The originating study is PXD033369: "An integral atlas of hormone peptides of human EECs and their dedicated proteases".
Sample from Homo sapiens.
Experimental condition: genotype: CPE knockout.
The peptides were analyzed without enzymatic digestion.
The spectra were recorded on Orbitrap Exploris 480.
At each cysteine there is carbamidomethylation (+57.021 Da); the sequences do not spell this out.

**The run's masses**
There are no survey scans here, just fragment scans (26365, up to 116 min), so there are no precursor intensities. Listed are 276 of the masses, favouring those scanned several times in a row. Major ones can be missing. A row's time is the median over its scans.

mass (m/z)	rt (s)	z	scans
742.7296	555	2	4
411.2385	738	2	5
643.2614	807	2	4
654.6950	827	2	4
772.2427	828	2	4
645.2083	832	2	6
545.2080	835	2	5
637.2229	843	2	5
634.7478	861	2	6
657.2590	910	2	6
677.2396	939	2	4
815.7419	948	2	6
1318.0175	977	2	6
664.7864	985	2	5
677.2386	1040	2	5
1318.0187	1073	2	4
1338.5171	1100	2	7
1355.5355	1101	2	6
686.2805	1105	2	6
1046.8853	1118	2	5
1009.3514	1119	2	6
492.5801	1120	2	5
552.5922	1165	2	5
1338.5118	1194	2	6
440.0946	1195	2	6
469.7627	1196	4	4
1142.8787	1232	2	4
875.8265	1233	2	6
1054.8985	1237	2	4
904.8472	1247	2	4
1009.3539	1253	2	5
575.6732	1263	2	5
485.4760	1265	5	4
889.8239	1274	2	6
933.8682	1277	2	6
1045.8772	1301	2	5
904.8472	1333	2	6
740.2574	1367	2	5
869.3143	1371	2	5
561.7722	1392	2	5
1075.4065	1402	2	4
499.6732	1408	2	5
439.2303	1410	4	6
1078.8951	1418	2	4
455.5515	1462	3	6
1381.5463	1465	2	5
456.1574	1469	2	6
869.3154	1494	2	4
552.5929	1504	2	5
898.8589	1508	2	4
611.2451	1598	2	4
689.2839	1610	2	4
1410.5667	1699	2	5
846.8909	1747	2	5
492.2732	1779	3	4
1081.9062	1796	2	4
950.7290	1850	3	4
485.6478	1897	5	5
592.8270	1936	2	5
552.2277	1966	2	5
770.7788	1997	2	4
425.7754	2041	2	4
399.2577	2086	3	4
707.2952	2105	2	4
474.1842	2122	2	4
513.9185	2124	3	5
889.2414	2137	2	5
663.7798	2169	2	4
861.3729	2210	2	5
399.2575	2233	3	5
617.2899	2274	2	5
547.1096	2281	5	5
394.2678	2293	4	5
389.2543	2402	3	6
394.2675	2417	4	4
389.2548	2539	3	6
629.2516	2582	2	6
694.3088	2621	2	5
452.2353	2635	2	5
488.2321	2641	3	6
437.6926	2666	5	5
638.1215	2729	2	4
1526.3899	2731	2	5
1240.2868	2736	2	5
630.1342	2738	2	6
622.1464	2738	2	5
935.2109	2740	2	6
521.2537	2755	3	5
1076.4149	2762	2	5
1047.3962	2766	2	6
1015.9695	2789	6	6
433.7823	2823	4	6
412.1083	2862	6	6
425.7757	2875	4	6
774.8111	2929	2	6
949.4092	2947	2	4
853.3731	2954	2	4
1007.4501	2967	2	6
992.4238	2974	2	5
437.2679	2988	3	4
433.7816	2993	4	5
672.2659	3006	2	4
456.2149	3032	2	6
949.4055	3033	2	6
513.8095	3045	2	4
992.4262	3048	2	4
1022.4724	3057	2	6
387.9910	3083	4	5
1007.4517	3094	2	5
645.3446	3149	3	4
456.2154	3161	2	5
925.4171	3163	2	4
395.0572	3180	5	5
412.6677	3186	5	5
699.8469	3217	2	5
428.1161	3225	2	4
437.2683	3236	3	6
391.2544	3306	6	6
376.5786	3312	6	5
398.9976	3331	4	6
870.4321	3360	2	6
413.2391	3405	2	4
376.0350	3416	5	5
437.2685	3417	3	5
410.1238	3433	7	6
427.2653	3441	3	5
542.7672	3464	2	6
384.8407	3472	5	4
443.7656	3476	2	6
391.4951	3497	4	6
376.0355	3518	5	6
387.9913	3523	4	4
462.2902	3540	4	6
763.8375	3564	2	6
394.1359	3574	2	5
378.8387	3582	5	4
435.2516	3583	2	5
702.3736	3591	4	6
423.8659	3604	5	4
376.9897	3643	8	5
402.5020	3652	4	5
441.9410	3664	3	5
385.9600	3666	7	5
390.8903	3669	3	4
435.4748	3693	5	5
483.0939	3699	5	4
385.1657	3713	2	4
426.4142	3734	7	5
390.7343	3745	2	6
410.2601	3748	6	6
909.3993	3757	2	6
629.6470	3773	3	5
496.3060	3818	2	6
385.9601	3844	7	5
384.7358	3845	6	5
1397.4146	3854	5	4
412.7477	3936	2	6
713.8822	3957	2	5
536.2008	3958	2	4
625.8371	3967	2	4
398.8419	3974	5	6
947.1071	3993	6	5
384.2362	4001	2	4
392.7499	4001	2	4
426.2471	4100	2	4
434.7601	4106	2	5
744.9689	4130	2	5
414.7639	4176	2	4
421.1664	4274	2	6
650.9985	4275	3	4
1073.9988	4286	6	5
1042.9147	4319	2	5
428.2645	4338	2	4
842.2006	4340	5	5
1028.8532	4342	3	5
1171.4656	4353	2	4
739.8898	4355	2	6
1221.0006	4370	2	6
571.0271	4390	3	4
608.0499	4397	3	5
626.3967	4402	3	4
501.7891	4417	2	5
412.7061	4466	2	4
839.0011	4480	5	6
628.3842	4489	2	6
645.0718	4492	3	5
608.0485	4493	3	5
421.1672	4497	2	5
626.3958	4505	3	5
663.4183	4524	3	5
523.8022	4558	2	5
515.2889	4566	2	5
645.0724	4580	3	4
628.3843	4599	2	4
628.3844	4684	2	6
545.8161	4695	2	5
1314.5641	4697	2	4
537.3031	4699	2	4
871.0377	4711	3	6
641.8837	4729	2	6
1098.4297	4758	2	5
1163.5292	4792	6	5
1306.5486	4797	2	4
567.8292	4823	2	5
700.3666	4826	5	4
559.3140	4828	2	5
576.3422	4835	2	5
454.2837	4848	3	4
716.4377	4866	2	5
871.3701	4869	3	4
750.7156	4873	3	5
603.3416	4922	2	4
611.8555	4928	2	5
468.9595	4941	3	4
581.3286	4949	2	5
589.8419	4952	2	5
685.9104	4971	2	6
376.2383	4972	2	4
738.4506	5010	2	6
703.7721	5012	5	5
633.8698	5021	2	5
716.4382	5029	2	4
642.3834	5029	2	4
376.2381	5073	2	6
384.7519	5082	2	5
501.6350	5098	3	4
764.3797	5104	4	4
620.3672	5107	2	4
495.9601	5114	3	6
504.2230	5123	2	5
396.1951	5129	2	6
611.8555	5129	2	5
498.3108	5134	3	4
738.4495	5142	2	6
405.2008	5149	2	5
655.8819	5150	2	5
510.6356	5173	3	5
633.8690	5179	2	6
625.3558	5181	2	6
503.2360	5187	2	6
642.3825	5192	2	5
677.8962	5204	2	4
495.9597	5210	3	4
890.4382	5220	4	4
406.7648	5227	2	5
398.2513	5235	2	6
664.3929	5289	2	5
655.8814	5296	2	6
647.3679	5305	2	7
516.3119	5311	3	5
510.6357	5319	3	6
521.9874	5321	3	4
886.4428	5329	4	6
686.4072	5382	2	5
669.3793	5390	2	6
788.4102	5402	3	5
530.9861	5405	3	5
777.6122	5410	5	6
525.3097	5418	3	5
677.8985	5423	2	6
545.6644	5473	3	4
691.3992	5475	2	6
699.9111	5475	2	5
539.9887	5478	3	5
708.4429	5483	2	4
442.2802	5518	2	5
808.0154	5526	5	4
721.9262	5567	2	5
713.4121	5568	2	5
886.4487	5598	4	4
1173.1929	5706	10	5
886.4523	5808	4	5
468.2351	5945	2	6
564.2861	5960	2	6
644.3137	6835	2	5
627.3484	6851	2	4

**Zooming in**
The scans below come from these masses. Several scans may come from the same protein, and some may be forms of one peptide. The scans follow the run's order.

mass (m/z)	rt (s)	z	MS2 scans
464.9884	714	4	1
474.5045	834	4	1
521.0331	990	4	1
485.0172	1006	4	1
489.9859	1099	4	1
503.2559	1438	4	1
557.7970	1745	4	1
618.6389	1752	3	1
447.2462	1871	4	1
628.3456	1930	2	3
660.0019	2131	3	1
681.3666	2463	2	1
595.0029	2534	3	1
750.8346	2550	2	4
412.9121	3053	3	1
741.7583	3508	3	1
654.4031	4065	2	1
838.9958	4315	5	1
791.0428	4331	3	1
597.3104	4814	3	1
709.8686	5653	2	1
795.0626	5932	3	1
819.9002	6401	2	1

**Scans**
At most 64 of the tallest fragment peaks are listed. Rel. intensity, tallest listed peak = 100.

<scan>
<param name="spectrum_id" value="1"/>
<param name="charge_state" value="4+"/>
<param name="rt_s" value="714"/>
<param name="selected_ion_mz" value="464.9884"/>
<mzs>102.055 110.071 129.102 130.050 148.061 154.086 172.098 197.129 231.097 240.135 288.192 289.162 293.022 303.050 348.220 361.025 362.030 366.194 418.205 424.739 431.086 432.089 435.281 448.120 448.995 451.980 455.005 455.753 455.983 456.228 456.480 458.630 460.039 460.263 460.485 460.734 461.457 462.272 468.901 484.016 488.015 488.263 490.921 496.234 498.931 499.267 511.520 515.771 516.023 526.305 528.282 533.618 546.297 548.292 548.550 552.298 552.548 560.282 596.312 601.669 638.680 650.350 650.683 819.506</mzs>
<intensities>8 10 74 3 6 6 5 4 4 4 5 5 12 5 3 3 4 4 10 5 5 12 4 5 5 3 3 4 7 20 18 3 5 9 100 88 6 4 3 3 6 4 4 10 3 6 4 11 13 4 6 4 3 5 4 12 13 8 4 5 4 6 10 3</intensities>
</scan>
Peak labels:
mz,ion
102.055,a1+
110.071,imm(H)
231.097,a2+
289.162,y2+
366.194,y6++
418.205,y3+
424.739,b7-H2O++
460.485,precursor-H2O++++
460.734,precursor-NH3++++
490.921,y12+++
496.234,y8++
533.618,y13+++
546.297,y4+
560.282,y9++
Interpretation: EEKLTHKMEANKENR
Est. probability: 0.99
Source protein: Stathmin (STMN1, P16949)

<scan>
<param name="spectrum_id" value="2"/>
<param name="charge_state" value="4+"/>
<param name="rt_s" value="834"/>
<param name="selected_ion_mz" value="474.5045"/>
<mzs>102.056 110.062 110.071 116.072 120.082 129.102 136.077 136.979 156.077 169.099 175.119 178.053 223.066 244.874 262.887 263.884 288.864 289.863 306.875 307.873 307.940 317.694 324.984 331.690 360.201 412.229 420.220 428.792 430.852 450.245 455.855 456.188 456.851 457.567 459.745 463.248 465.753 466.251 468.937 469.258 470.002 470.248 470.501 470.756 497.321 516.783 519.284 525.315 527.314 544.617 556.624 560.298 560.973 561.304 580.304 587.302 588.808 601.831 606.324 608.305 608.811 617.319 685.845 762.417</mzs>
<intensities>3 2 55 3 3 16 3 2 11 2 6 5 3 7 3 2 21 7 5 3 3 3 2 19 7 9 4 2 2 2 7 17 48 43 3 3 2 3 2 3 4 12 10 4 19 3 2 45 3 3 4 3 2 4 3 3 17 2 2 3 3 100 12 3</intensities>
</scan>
Peak labels:
mz,ion
110.071,imm(H)
169.099,internal AP
175.119,y1+
331.690,b6++
360.201,b7++
412.229,b4+
420.220,y4+
457.567,y15+++
470.002,precursor-H2O++++
470.248,precursor-NH3++++
470.501,precursor-NH3++++ isotope
470.756,precursor-NH3++++ 2nd isotope
497.321,a5+
516.783,y11++
519.284,y5+
525.315,b5+
556.624,y18+++
560.298,y12++
580.304,y19+++
587.302,b13-NH3++
588.808,y13++
606.324,y6+
608.811,y14-NH3++
617.319,y14++
685.845,y15++
762.417,y8+
Interpretation: RAPSIHGGSGGRGVSVSSAR
Est. probability: 0.99
Source protein: Keratin, type I cytoskeletal 19 (KRT19, P08727) (or a close relative)

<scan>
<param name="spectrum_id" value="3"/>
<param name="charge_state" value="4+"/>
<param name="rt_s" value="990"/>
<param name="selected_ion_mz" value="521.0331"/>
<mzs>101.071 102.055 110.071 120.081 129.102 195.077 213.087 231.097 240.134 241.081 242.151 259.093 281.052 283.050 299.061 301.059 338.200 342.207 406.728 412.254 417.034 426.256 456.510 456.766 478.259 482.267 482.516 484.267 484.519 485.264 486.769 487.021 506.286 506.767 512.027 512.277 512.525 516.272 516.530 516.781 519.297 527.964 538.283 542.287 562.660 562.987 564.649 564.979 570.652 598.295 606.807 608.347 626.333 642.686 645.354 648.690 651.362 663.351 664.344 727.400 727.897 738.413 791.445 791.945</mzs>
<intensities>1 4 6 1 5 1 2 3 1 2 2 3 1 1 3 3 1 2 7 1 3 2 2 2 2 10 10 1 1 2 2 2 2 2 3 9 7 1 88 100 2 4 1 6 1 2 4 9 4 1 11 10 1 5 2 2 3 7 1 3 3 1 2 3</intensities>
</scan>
Peak labels:
mz,ion
101.071,imm(Q)
102.055,a1+
110.071,imm(H)
231.097,a2+
241.081,b2-H2O+
242.151,internal IQ
259.093,b2+
342.207,y5++
406.728,y6++
426.256,b7-H2O++
456.510,y15++++
485.264,y12+++
506.767,y8++
516.530,precursor-H2O++++
516.781,precursor-NH3++++
527.964,y13+++
542.287,y9++
570.652,y14+++
598.295,y10-NH3++
606.807,y10++
608.347,y15+++
626.333,b11-H2O++
642.686,b16+++
651.362,y16+++
663.351,y11++
727.400,y12++
727.897,y12++ isotope
738.413,b6-H2O+
791.445,y13++
791.945,y13++ isotope
Interpretation: EEIQKKLEAAEERRKSH
Est. probability: 0.99
Source protein: Stathmin (STMN1, P16949)

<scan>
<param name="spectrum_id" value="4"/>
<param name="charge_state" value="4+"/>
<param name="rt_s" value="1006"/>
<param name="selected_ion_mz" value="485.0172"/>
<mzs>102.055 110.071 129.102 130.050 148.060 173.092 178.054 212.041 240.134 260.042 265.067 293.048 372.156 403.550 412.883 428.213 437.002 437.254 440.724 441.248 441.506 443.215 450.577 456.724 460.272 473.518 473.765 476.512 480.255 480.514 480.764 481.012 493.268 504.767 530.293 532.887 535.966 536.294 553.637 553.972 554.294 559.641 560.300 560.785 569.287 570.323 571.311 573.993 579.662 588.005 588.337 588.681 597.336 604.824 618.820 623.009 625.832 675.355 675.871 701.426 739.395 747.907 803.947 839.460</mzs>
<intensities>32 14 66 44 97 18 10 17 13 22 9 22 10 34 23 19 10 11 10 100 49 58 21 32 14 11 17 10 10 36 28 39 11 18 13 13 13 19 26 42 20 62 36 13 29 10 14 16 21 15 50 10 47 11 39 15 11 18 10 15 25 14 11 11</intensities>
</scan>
Peak labels:
mz,ion
102.055,imm(E)
110.071,imm(H)
130.050,y1-H2O+
148.060,y1+
173.092,a2+
412.883,b10+++
440.724,b7++
450.577,b11+++
460.272,y4+
480.514,precursor-H2O++++
480.764,precursor-NH3++++
481.012,precursor-NH3++++ isotope
493.268,b12+++
504.767,b8++
535.966,b13+++
559.641,b14+++
569.287,b9++
570.323,y5-H2O+
571.311,y5-NH3+
579.662,y14+++
588.337,y5+
597.336,b15+++
618.820,b10++
675.355,b11++
701.426,y6+
739.395,b12++
Interpretation: AEKREHEKEVLQKAIE
Est. probability: 0.99
Source protein: Stathmin (STMN1, P16949)

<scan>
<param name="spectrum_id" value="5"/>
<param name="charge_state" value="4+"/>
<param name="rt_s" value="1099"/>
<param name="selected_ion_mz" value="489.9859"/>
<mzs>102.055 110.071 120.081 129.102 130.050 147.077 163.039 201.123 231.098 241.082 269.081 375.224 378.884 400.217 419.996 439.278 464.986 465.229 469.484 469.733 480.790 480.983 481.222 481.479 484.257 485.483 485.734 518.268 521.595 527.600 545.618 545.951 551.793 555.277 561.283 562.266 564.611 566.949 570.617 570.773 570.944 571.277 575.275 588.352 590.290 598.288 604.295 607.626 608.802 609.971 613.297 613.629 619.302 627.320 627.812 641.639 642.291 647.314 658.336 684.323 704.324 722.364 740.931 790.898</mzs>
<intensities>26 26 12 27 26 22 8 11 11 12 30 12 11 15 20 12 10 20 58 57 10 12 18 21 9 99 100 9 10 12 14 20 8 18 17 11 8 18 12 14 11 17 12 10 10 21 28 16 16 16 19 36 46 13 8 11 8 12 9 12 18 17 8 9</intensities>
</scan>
Peak labels:
mz,ion
102.055,imm(E)
110.071,imm(H)
130.050,y1-NH3+
147.077,y1+
231.098,internal TE
485.483,precursor-H2O++++
485.734,precursor-NH3++++
527.600,b14+++
561.283,b15+++
562.266,y10-NH3++
570.773,y10++
571.277,y10++ isotope
575.275,b5+
590.290,y15+++
604.295,b16+++
608.802,b10++
619.302,y16+++
627.320,y11++
642.291,y6+
658.336,b11++
704.324,b6+
722.364,b13++
790.898,b14++
Interpretation: TSRTEELNREVAGHTEQ
Est. probability: 0.90
Source protein: Keratin, type I cytoskeletal 19 (KRT19, P08727) (or a close relative)

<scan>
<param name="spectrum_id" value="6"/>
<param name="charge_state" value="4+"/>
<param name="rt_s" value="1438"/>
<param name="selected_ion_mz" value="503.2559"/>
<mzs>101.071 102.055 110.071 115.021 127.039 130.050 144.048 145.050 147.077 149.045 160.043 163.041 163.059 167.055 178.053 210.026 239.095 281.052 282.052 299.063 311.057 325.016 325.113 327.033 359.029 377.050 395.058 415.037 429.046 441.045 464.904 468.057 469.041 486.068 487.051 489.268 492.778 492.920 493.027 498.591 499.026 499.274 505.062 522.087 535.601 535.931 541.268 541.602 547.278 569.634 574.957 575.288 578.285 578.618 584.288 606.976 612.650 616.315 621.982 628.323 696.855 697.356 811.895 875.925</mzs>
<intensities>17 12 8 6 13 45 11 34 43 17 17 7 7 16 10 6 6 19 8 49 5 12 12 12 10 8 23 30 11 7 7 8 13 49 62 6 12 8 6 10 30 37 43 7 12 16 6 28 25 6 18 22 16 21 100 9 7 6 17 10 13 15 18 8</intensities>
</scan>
Peak labels:
mz,ion
101.071,imm(Q)
102.055,imm(E)
110.071,imm(H)
130.050,y1-NH3+
147.077,y1+
464.904,b12+++
498.591,b13+++
541.602,b14+++
584.288,b15+++
621.982,b16+++
628.323,b11++
696.855,b12++
697.356,b12++ isotope
811.895,b14++
875.925,b15++
Interpretation: RTEELNREVAGHTEQLQ
Est. probability: 0.90
Source protein: Keratin, type I cytoskeletal 19 (KRT19, P08727) (or a close relative)

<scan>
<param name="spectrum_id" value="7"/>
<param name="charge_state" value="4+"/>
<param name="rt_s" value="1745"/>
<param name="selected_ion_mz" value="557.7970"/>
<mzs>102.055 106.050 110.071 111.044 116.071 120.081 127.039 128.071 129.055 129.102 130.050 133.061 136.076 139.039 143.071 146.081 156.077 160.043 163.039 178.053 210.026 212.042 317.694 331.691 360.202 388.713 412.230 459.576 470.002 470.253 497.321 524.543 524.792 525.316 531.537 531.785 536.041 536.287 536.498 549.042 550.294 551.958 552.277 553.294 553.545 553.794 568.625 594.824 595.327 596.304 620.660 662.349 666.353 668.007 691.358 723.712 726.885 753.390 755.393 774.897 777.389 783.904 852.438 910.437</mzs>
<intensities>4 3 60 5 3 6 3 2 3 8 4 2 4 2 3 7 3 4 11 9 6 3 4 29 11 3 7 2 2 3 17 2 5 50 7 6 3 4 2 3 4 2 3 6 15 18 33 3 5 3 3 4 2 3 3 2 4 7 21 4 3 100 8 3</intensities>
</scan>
Against scan 2, this peptide measures about 333.17 Da heavier. Shared peaks include scan 2's b4+, b5+, b6++ and b7++. Moved by the same mass, divided by the ion's charge: that scan's y4+ to 753.390 (y7+ here), y12++ to 726.885 (y15++ here), y13++ to 755.393 (y16++ here), y14++ to 783.904 (y17++ here), y15++ to 852.438 (y18++ here).
Peak labels:
mz,ion
106.050,y1+
110.071,imm(H)
120.081,imm(F)
331.691,b6++
360.202,b7++
388.713,b8++
412.230,b4+
459.576,b15+++
470.253,y9++
497.321,a5+
525.316,b5+
553.294,precursor-H2O++++
553.545,precursor-NH3++++
553.794,precursor-NH3++++ isotope
568.625,y18+++
666.353,y6+
691.358,y22+++
726.885,y15++
753.390,y7+
755.393,y16++
774.897,y17-H2O++
783.904,y17++
852.438,y18++
Interpretation: RAPSIHGGSGGRGVSVSSARFVS
Est. probability: 0.99
Source protein: Keratin, type I cytoskeletal 19 (KRT19, P08727) (or a close relative)

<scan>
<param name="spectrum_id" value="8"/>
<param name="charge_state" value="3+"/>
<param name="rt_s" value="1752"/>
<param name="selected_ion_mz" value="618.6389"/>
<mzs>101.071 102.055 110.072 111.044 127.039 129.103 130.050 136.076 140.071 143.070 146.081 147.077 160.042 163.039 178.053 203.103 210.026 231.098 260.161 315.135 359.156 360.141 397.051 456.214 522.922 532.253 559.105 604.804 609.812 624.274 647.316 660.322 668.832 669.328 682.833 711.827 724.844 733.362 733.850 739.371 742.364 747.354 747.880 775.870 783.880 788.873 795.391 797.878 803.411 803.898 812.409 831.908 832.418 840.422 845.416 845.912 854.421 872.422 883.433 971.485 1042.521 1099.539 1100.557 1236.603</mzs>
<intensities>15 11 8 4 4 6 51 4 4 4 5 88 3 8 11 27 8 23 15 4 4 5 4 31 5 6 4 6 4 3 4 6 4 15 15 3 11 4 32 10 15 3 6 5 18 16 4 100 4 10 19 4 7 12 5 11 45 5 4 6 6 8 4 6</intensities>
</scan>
Compared with scan 6, the neutral mass is about 156.10 Da lighter. Recurring here: scan 6's y1+. Moved by the same mass, divided by the ion's charge: scan 6's b14++ to 733.850 (b13++ here), b15++ to 797.878 (b14++ here).
Peak labels:
mz,ion
101.071,imm(Q)
102.055,imm(E)
110.072,imm(H)
130.050,y1-NH3+
147.077,y1+
203.103,a2+
231.098,b2+
260.161,y2+
359.156,internal TEQ
360.141,b3+
660.322,b12-H2O++
669.328,b12++
682.833,y12-NH3++
724.844,b13-H2O++
733.850,b13++
739.371,y13-NH3++
788.873,b14-H2O++
797.878,b14++
803.411,y14-H2O++
803.898,y14-NH3++
812.409,y14++
845.416,b15-H2O++
845.912,b15-NH3++
854.421,b15++
872.422,b7+
883.433,y8+
971.485,b8+
1042.521,b9+
1099.539,b10+
1236.603,b11+
Interpretation: TEELNREVAGHTEQLQ
Est. probability: 0.99
Source protein: Keratin, type I cytoskeletal 19 (KRT19, P08727) (or a close relative)

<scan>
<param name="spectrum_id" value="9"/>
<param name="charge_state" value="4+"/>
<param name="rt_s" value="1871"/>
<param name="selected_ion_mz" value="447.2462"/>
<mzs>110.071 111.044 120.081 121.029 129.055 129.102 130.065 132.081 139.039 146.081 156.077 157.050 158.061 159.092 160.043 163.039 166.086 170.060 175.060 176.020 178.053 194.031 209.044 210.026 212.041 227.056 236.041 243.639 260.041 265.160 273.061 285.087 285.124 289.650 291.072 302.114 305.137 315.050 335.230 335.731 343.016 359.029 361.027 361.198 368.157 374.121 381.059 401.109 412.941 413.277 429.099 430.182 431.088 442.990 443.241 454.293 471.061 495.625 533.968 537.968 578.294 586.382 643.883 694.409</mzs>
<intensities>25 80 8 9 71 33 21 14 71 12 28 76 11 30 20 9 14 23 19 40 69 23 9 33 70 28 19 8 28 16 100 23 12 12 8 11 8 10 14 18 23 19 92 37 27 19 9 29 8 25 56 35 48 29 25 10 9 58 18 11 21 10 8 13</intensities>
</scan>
Peak labels:
mz,ion
110.071,imm(H)
156.077,y1+
159.092,imm(W)
289.650,y5++
302.114,b2+
368.157,y3+
442.990,precursor-NH3++++
443.241,precursor-NH3++++ isotope
495.625,y14+++
533.968,y15+++
578.294,y5+
643.883,y12++
694.409,y13++
Interpretation: WDPTGKIGPKKPLPDH
Est. probability: 0.90
Source protein: Small ribosomal subunit protein uS3 (RPS3, P23396)

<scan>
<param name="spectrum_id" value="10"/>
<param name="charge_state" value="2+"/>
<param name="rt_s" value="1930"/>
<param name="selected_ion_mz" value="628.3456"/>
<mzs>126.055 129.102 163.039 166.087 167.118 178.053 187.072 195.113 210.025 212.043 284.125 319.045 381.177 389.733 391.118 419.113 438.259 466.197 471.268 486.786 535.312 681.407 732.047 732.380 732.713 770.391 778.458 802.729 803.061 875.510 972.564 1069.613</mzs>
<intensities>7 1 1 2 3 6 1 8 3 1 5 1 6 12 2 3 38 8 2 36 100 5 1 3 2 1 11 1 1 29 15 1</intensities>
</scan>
Peak labels:
mz,ion
167.118,internal PP-CO
187.072,b2+
195.113,internal PP
284.125,b3+
381.177,b4+
389.733,y7++
438.259,y8++
471.268,y4+
486.786,y9++
535.312,y10++
681.407,y6+
778.458,y7+
875.510,y8+
972.564,y9+
1069.613,y10+
Interpretation: ADPPPPPLPAER-[-0.9840]
Est. probability: 0.99
Source protein: Beta-1,3-N-acetylglucosaminyltransferase lunatic fringe (LFNG, Q8NES3)

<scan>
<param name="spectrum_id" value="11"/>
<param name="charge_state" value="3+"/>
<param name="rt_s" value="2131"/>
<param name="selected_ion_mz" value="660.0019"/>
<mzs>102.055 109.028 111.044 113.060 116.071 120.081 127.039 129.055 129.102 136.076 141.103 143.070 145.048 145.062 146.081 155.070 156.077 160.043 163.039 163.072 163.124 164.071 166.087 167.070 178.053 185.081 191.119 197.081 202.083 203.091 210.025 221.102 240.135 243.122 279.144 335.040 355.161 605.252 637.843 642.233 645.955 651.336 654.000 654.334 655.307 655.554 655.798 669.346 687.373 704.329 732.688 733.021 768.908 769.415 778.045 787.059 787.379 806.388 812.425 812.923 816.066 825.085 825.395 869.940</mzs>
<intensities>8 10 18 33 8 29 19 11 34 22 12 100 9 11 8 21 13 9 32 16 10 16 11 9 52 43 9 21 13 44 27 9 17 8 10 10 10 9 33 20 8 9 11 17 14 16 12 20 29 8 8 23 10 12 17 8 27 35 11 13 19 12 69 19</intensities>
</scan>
Peak labels:
mz,ion
102.055,y1-H2O+
136.076,imm(Y)
240.135,b2+
355.161,b3+
605.252,b5+
637.843,y12++
654.000,precursor-H2O+++
654.334,precursor-NH3+++
687.373,y13++
704.329,b6+
768.908,y14++
769.415,y14++ isotope
812.425,y15++
812.923,y15++ isotope
869.940,y16++
Interpretation: [-17.0265]-QKDSYVGDEAQSKRGILT
Est. probability: 0.90
Source protein: Actin, cytoplasmic 2 (ACTG1, P63261) (or a close relative)

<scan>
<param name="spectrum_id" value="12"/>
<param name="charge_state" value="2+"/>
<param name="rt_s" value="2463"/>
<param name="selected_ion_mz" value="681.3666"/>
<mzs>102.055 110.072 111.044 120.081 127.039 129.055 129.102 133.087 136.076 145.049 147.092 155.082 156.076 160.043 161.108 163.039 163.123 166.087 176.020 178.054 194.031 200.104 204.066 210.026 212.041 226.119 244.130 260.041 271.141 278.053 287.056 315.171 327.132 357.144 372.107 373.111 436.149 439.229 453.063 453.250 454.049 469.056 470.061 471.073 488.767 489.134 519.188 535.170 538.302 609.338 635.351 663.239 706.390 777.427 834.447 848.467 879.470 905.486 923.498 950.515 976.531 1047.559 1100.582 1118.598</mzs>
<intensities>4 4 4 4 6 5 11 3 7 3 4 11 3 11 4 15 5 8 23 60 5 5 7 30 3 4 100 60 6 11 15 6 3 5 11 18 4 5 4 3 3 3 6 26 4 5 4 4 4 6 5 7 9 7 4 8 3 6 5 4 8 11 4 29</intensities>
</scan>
Peak labels:
mz,ion
200.104,b3+
226.119,y3-H2O+
244.130,y3+
271.141,b4+
315.171,y4+
439.229,b6+
706.390,b9+
834.447,b11+
905.486,b12+
923.498,y12+
976.531,b13+
1047.559,b14+
1100.582,b15-H2O+
1118.598,b15+
Interpretation: AGAAPAPGLGAAAAAPGA
Est. probability: 0.99
Source protein: Beta-1,3-N-acetylglucosaminyltransferase lunatic fringe (LFNG, Q8NES3)

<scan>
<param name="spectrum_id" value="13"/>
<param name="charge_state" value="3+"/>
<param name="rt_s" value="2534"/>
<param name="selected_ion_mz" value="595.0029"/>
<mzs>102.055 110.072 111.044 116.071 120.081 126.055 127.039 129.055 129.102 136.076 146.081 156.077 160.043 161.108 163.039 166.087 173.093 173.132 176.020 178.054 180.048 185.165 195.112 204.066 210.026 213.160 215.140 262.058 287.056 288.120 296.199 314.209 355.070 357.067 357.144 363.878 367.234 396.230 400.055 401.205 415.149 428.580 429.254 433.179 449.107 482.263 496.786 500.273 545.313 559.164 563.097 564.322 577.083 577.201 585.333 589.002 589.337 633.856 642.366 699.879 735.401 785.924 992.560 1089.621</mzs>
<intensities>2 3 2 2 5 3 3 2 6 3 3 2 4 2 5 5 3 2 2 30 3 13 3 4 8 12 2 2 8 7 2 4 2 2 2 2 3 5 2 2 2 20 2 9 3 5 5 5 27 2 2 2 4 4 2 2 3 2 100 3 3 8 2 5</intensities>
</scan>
Peak labels:
mz,ion
102.055,imm(E)
173.093,internal TA
185.165,a2+
195.112,internal PP
213.160,b2+
215.140,internal LT
288.120,internal TAD
296.199,b3-H2O+
314.209,b3+
367.234,b4-H2O+
401.205,internal LTAD
482.263,b5-H2O+
496.786,y9++
500.273,b5+
545.313,y10++
589.002,precursor-H2O+++
589.337,precursor-H2O+++ isotope
633.856,y12-NH3++
642.366,y12++
699.879,y13++
735.401,y14++
785.924,y15++
992.560,y9+
1089.621,y10+
Interpretation: VLTADPPPPPLPAERGR
Est. probability: 0.90
Source protein: Beta-1,3-N-acetylglucosaminyltransferase lunatic fringe (LFNG, Q8NES3)

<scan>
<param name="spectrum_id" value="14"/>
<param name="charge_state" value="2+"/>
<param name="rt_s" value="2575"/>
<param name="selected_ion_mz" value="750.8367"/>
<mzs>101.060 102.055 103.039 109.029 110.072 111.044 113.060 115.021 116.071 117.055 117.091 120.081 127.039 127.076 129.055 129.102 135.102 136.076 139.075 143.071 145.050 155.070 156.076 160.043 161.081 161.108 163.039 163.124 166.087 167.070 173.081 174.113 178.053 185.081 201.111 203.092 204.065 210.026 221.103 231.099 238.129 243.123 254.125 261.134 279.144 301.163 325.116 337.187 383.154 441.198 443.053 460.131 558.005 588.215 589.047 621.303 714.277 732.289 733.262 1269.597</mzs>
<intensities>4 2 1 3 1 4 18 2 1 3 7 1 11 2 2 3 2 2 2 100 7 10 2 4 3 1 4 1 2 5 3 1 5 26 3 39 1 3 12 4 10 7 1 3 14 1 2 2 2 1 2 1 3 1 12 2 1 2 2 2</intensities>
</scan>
Peak labels: -
Interpretation: unidentified

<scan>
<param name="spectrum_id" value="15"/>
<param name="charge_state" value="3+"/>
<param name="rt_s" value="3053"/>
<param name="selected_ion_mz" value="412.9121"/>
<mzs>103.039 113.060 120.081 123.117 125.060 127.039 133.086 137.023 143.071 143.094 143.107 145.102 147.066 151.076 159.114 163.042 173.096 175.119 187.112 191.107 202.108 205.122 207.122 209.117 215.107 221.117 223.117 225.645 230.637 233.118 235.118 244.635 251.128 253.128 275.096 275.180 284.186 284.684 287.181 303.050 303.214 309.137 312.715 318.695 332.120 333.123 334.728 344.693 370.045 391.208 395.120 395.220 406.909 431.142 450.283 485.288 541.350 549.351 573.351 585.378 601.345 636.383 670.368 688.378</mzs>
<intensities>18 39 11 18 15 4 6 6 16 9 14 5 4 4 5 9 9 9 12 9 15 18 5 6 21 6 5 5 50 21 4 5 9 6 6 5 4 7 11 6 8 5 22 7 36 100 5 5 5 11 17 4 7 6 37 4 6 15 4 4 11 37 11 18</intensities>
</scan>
Peak labels:
mz,ion
120.081,imm(F)
175.119,y1+
225.645,y3++
244.635,b4++
275.180,y4++
303.214,y2+
318.695,y5++
344.693,b6++
391.208,b3+
406.909,precursor-H2O+++
450.283,y3+
549.351,y4+
573.351,a5+
601.345,b5+
636.383,y5+
670.368,b6-H2O+
688.378,b6+
Interpretation: FRSPLSVFKR
Est. probability: 0.99
Source protein: Peptidyl-glycine alpha-amidating monooxygenase (PAM, P19021)

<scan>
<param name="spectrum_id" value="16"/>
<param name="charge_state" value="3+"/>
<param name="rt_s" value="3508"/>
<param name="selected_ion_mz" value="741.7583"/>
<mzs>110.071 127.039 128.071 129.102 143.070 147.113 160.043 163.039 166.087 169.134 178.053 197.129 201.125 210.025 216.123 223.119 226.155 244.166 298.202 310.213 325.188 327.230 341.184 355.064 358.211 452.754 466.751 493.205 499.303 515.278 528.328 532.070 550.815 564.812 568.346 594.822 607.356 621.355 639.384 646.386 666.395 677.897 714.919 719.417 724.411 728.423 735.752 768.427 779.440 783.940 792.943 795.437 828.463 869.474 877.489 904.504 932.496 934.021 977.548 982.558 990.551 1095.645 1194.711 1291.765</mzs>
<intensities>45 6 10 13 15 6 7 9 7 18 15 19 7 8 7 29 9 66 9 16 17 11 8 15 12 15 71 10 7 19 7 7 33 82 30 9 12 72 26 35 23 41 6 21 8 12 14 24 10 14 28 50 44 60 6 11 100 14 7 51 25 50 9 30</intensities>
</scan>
Peak labels:
mz,ion
110.071,imm(H)
129.102,y1-H2O+
147.113,y1+
169.134,internal PV-CO
197.129,internal PV
226.155,y2-H2O+
244.166,y2+
310.213,internal PVL
325.188,b6-NH3++
341.184,y3-NH3+
358.211,y3+
466.751,b8++
493.205,internal PEEH
515.278,b9++
564.812,b10++
568.346,y5+
621.355,b11++
639.384,y6+
646.386,y12++
666.395,b6+
677.897,b12++
714.919,y13++
719.417,b13-H2O++
728.423,b13++
735.752,precursor-H2O+++
768.427,y7+
779.440,y14++
783.940,b14-H2O++
792.943,b14++
795.437,b7+
828.463,b15++
869.474,y8+
904.504,a8+
932.496,b8+
982.558,y9+
990.551,b18++
1095.645,y10+
1194.711,y11+
1291.765,y12+
Interpretation: LRVAPEEHPVLLTEAPLNPK
Est. probability: 0.99
Source protein: Actin, cytoplasmic 2 (ACTG1, P63261) (or a close relative)

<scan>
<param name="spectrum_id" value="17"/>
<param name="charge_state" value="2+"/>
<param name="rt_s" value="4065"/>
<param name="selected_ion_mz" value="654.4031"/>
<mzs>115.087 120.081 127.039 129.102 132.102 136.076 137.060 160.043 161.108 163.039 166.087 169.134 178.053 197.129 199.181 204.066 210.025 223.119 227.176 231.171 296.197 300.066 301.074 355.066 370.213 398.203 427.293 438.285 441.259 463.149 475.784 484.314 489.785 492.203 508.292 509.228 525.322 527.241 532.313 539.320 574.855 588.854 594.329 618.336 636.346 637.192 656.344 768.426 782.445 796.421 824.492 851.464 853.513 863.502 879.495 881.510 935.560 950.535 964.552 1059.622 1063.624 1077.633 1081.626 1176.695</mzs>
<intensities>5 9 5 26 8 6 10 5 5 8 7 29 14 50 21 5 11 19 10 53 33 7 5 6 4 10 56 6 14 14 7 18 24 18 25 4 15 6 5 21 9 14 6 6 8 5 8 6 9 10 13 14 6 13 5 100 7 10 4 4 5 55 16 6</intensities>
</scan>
Peak labels:
mz,ion
132.102,y1+
169.134,internal VP-CO
197.129,internal VP
199.181,a2+
227.176,b2+
231.171,y2+
296.197,internal VPV
398.203,internal PGSGV
427.293,y4+
441.259,b9++
484.314,b4+
489.785,b10++
532.313,y11-H2O++
539.320,b11++
588.854,b12++
782.445,b8+
824.492,y9+
853.513,a9+
863.502,b9-H2O+
881.510,b9+
1059.622,b11-H2O+
1063.624,y11-H2O+
1077.633,b11+
1081.626,y11+
1176.695,b12+
Interpretation: LIKEPGSGVPVVL
Est. probability: 0.99
Source protein: Peptidyl-glycine alpha-amidating monooxygenase (PAM, P19021)

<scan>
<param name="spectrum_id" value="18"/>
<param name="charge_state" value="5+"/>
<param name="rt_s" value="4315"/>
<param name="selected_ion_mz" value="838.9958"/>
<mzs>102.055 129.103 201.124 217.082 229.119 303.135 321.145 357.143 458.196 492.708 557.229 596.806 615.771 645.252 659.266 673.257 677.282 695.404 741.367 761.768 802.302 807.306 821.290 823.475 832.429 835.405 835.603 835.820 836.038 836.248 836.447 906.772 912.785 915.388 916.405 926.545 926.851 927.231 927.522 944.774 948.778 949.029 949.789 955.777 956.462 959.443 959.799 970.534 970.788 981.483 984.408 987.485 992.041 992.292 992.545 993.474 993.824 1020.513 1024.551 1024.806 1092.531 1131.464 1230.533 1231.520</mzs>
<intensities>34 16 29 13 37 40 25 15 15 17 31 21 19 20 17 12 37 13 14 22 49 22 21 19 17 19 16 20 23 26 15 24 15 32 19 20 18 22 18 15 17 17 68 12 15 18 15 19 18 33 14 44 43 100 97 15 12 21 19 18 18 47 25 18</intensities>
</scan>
Peak labels: -
Interpretation: no peptide assigned

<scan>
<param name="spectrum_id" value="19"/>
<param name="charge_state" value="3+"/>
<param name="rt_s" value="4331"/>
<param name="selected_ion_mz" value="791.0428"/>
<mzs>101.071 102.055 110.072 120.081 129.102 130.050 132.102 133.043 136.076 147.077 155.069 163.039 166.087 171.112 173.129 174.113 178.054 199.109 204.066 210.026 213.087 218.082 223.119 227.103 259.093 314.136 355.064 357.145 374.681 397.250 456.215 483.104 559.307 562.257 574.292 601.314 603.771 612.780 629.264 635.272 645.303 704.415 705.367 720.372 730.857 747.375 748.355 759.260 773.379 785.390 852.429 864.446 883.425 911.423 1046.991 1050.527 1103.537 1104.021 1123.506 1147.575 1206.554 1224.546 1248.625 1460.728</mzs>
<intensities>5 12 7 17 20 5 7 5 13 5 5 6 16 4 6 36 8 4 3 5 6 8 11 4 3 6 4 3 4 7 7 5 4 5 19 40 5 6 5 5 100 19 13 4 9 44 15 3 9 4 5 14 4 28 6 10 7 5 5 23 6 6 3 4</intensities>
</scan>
Peak labels:
mz,ion
110.072,imm(H)
120.081,imm(F)
133.043,imm(C(cam))
136.076,imm(Y)
166.087,y1+
173.129,a2+
314.136,internal PDT
374.681,b6++
456.215,b7++
562.257,b9++
574.292,y9++
603.771,b10-H2O++
612.780,b10++
635.272,b5+
704.415,y6+
730.857,y12++
748.355,b6+
864.446,y7+
883.425,a7+
911.423,b7+
1046.991,b17++
1050.527,y8+
1103.537,b18++
1123.506,b9+
1147.575,y9+
1206.554,b10-H2O+
1224.546,b10+
1248.625,y10+
Interpretation: SIHCHLYPDTPWCPRTAIF
Est. probability: 0.99
Source protein: Beta-1,3-N-acetylglucosaminyltransferase lunatic fringe (LFNG, Q8NES3)

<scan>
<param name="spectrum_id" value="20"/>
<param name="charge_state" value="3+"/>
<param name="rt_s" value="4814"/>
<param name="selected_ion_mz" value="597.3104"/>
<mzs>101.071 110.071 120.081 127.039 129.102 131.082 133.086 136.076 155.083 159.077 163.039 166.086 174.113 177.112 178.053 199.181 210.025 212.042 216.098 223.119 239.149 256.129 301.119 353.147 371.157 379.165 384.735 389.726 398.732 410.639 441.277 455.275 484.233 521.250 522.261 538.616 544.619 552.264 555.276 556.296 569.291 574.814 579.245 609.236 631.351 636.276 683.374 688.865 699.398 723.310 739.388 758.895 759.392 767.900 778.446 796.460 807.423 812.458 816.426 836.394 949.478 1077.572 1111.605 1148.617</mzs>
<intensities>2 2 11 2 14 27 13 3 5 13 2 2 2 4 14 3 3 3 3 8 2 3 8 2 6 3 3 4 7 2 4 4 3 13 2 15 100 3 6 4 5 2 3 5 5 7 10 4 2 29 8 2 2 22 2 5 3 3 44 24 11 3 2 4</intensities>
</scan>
Peak labels:
mz,ion
101.071,imm(Q)
131.082,a2+
155.083,internal PG
159.077,b2+
216.098,y2-H2O+
256.129,b3+
371.157,internal PGTD
521.250,y4+
544.619,y15+++
555.276,internal PGTDLA
574.814,y10++
631.351,y11++
636.276,y5+
688.865,y12++
723.310,y6+
739.388,y13++
758.895,y14-H2O++
759.392,y14-NH3++
767.900,y14++
807.423,y15-H2O++
816.426,y15++
836.394,y7+
949.478,y8+
1077.572,y9+
1148.617,y10+
Interpretation: SAPGTDLAKILSDMRSQ
Est. probability: 0.99
Source protein: Keratin, type I cytoskeletal 19 (KRT19, P08727) (or a close relative)

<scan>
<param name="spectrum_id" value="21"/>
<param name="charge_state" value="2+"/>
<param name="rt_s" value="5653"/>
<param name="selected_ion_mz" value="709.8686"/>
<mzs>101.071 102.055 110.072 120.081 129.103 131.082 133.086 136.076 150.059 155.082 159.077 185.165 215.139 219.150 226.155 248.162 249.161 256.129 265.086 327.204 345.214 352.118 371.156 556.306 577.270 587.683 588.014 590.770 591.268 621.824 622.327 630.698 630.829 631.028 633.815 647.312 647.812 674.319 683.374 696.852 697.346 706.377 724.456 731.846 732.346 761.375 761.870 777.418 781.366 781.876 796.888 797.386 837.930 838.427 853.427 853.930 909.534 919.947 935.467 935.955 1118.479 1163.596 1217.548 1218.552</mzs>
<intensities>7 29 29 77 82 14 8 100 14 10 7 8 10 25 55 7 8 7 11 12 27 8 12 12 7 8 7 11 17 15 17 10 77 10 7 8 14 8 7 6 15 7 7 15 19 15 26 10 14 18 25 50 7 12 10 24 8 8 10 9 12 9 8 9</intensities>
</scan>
Compared with scan 20, the neutral mass is about 371.19 Da lighter. Shared peaks include that scan's b2+ and b3+. Moved by the same mass: scan 20's y4+ to 150.059 (y1+ here), y5+ to 265.086 (y2+ here), y6+ to 352.118 (y3+ here), y9+ to 706.377 (y6+ here), y10+ to 777.418 (y7+ here).
Peak labels:
mz,ion
131.082,a2+
150.059,y1+
159.077,b2+
256.129,b3+
265.086,y2+
352.118,y3+
621.824,y12-H2O++
622.327,y12-H2O++ isotope
630.829,y12++
706.377,y6+
777.418,y7+
1163.596,y11+
Interpretation: SAPGTDLAKILSDM
Est. probability: 0.99
Source protein: Keratin, type I cytoskeletal 19 (KRT19, P08727) (or a close relative)

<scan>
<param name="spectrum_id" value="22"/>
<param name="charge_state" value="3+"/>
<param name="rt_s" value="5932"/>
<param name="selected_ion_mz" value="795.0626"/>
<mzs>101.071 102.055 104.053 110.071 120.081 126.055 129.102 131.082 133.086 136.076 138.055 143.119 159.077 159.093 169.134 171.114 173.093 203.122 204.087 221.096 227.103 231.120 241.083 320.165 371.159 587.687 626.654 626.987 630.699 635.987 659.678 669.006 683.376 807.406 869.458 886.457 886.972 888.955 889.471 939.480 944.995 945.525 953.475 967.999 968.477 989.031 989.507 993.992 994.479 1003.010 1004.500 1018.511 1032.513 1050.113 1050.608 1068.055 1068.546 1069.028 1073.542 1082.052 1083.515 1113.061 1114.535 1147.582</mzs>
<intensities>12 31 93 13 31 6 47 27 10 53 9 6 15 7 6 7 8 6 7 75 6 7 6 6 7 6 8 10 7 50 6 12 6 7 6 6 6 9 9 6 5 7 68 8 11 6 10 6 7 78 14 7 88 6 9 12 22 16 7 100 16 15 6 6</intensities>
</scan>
Peak labels:
mz,ion
101.071,imm(Q)
102.055,imm(E)
104.053,imm(M)
131.082,a2+
136.076,imm(Y)
159.077,b2+
221.096,y2+
320.165,y3+
371.159,internal PGTD
886.457,b17++
967.999,b18++
1032.513,b19++
1050.608,b11-NH3+
1073.542,b20-NH3++
1082.052,b20++
1113.061,y20++
1147.582,b21++
Interpretation: SAPGTDLAKILSDMRSQYEVMA
Est. probability: 0.90
Source protein: Keratin, type I cytoskeletal 19 (KRT19, P08727) (or a close relative)

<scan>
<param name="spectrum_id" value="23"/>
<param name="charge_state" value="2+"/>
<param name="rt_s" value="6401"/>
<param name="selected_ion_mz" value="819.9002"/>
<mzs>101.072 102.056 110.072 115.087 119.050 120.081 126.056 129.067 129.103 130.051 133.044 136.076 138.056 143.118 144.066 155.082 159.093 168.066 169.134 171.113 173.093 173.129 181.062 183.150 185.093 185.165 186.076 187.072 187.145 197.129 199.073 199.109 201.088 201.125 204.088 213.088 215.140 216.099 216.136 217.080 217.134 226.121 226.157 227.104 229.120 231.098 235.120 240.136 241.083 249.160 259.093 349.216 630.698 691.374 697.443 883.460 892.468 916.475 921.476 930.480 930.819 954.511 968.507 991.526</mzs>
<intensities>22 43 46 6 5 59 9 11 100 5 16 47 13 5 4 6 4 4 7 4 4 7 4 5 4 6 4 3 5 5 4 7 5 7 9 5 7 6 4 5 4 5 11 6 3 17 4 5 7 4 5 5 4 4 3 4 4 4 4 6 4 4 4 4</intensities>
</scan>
Peak labels: -
Interpretation: no reliable match

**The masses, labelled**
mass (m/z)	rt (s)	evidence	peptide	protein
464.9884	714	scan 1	EEKLTHKMEANKENR	STMN1
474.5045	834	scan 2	RAPSIHGGSGGRGVSVSSAR	KRT19 (or a close relative)
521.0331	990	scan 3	EEIQKKLEAAEERRKSH	STMN1
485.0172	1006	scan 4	AEKREHEKEVLQKAIE	STMN1
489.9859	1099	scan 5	TSRTEELNREVAGHTEQ	KRT19 (or a close relative)
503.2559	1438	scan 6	RTEELNREVAGHTEQLQ	KRT19 (or a close relative)
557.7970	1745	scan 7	RAPSIHGGSGGRGVSVSSARFVS	KRT19 (or a close relative)
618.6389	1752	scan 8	TEELNREVAGHTEQLQ	KRT19 (or a close relative)
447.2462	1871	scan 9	WDPTGKIGPKKPLPDH	RPS3
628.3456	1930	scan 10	ADPPPPPLPAER-[-0.9840]	LFNG
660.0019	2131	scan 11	[-17.0265]-QKDSYVGDEAQSKRGILT	ACTG1 (or a close relative)
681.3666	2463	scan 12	AGAAPAPGLGAAAAAPGA	LFNG
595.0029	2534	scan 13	VLTADPPPPPLPAERGR	LFNG
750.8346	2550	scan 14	unlabelled	-
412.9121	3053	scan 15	FRSPLSVFKR	PAM
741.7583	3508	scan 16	LRVAPEEHPVLLTEAPLNPK	ACTG1 (or a close relative)
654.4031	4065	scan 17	LIKEPGSGVPVVL	PAM
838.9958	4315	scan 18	unlabelled	-
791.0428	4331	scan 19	SIHCHLYPDTPWCPRTAIF	LFNG
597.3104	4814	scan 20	SAPGTDLAKILSDMRSQ	KRT19 (or a close relative)
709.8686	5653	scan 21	SAPGTDLAKILSDM	KRT19 (or a close relative)
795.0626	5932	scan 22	SAPGTDLAKILSDMRSQYEVMA	KRT19 (or a close relative)
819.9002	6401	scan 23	unlabelled	-

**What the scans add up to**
- Scans 1, 3 and 4: 3 peptides of Stathmin (STMN1, P16949). These scans cover residues 48-64, 73-88 and 98-112 of its 149 residues.
- Scans 2, 5, 6, 7, 8, 20, 21 and 22: 8 peptides of Keratin, type I cytoskeletal 19 (KRT19, P08727). These scans cover residues 32-54, 239-260 and 272-290 of its 400 residues.
- Scans 10, 12, 13 and 19: 4 peptides of Beta-1,3-N-acetylglucosaminyltransferase lunatic fringe (LFNG, Q8NES3). These scans cover residues 23-39, 49-66 and 361-379 of its 379 residues.
- Scans 11 and 16: 2 peptides of Actin, cytoplasmic 2 (ACTG1, P63261). These scans cover residues 49-66 and 94-113 of its 375 residues. Each could also come from a close relative.
- Scans 15 and 17: 2 peptides of Peptidyl-glycine alpha-amidating monooxygenase (PAM, P19021). These scans cover residues 21-30 and 856-868 of its 973 residues.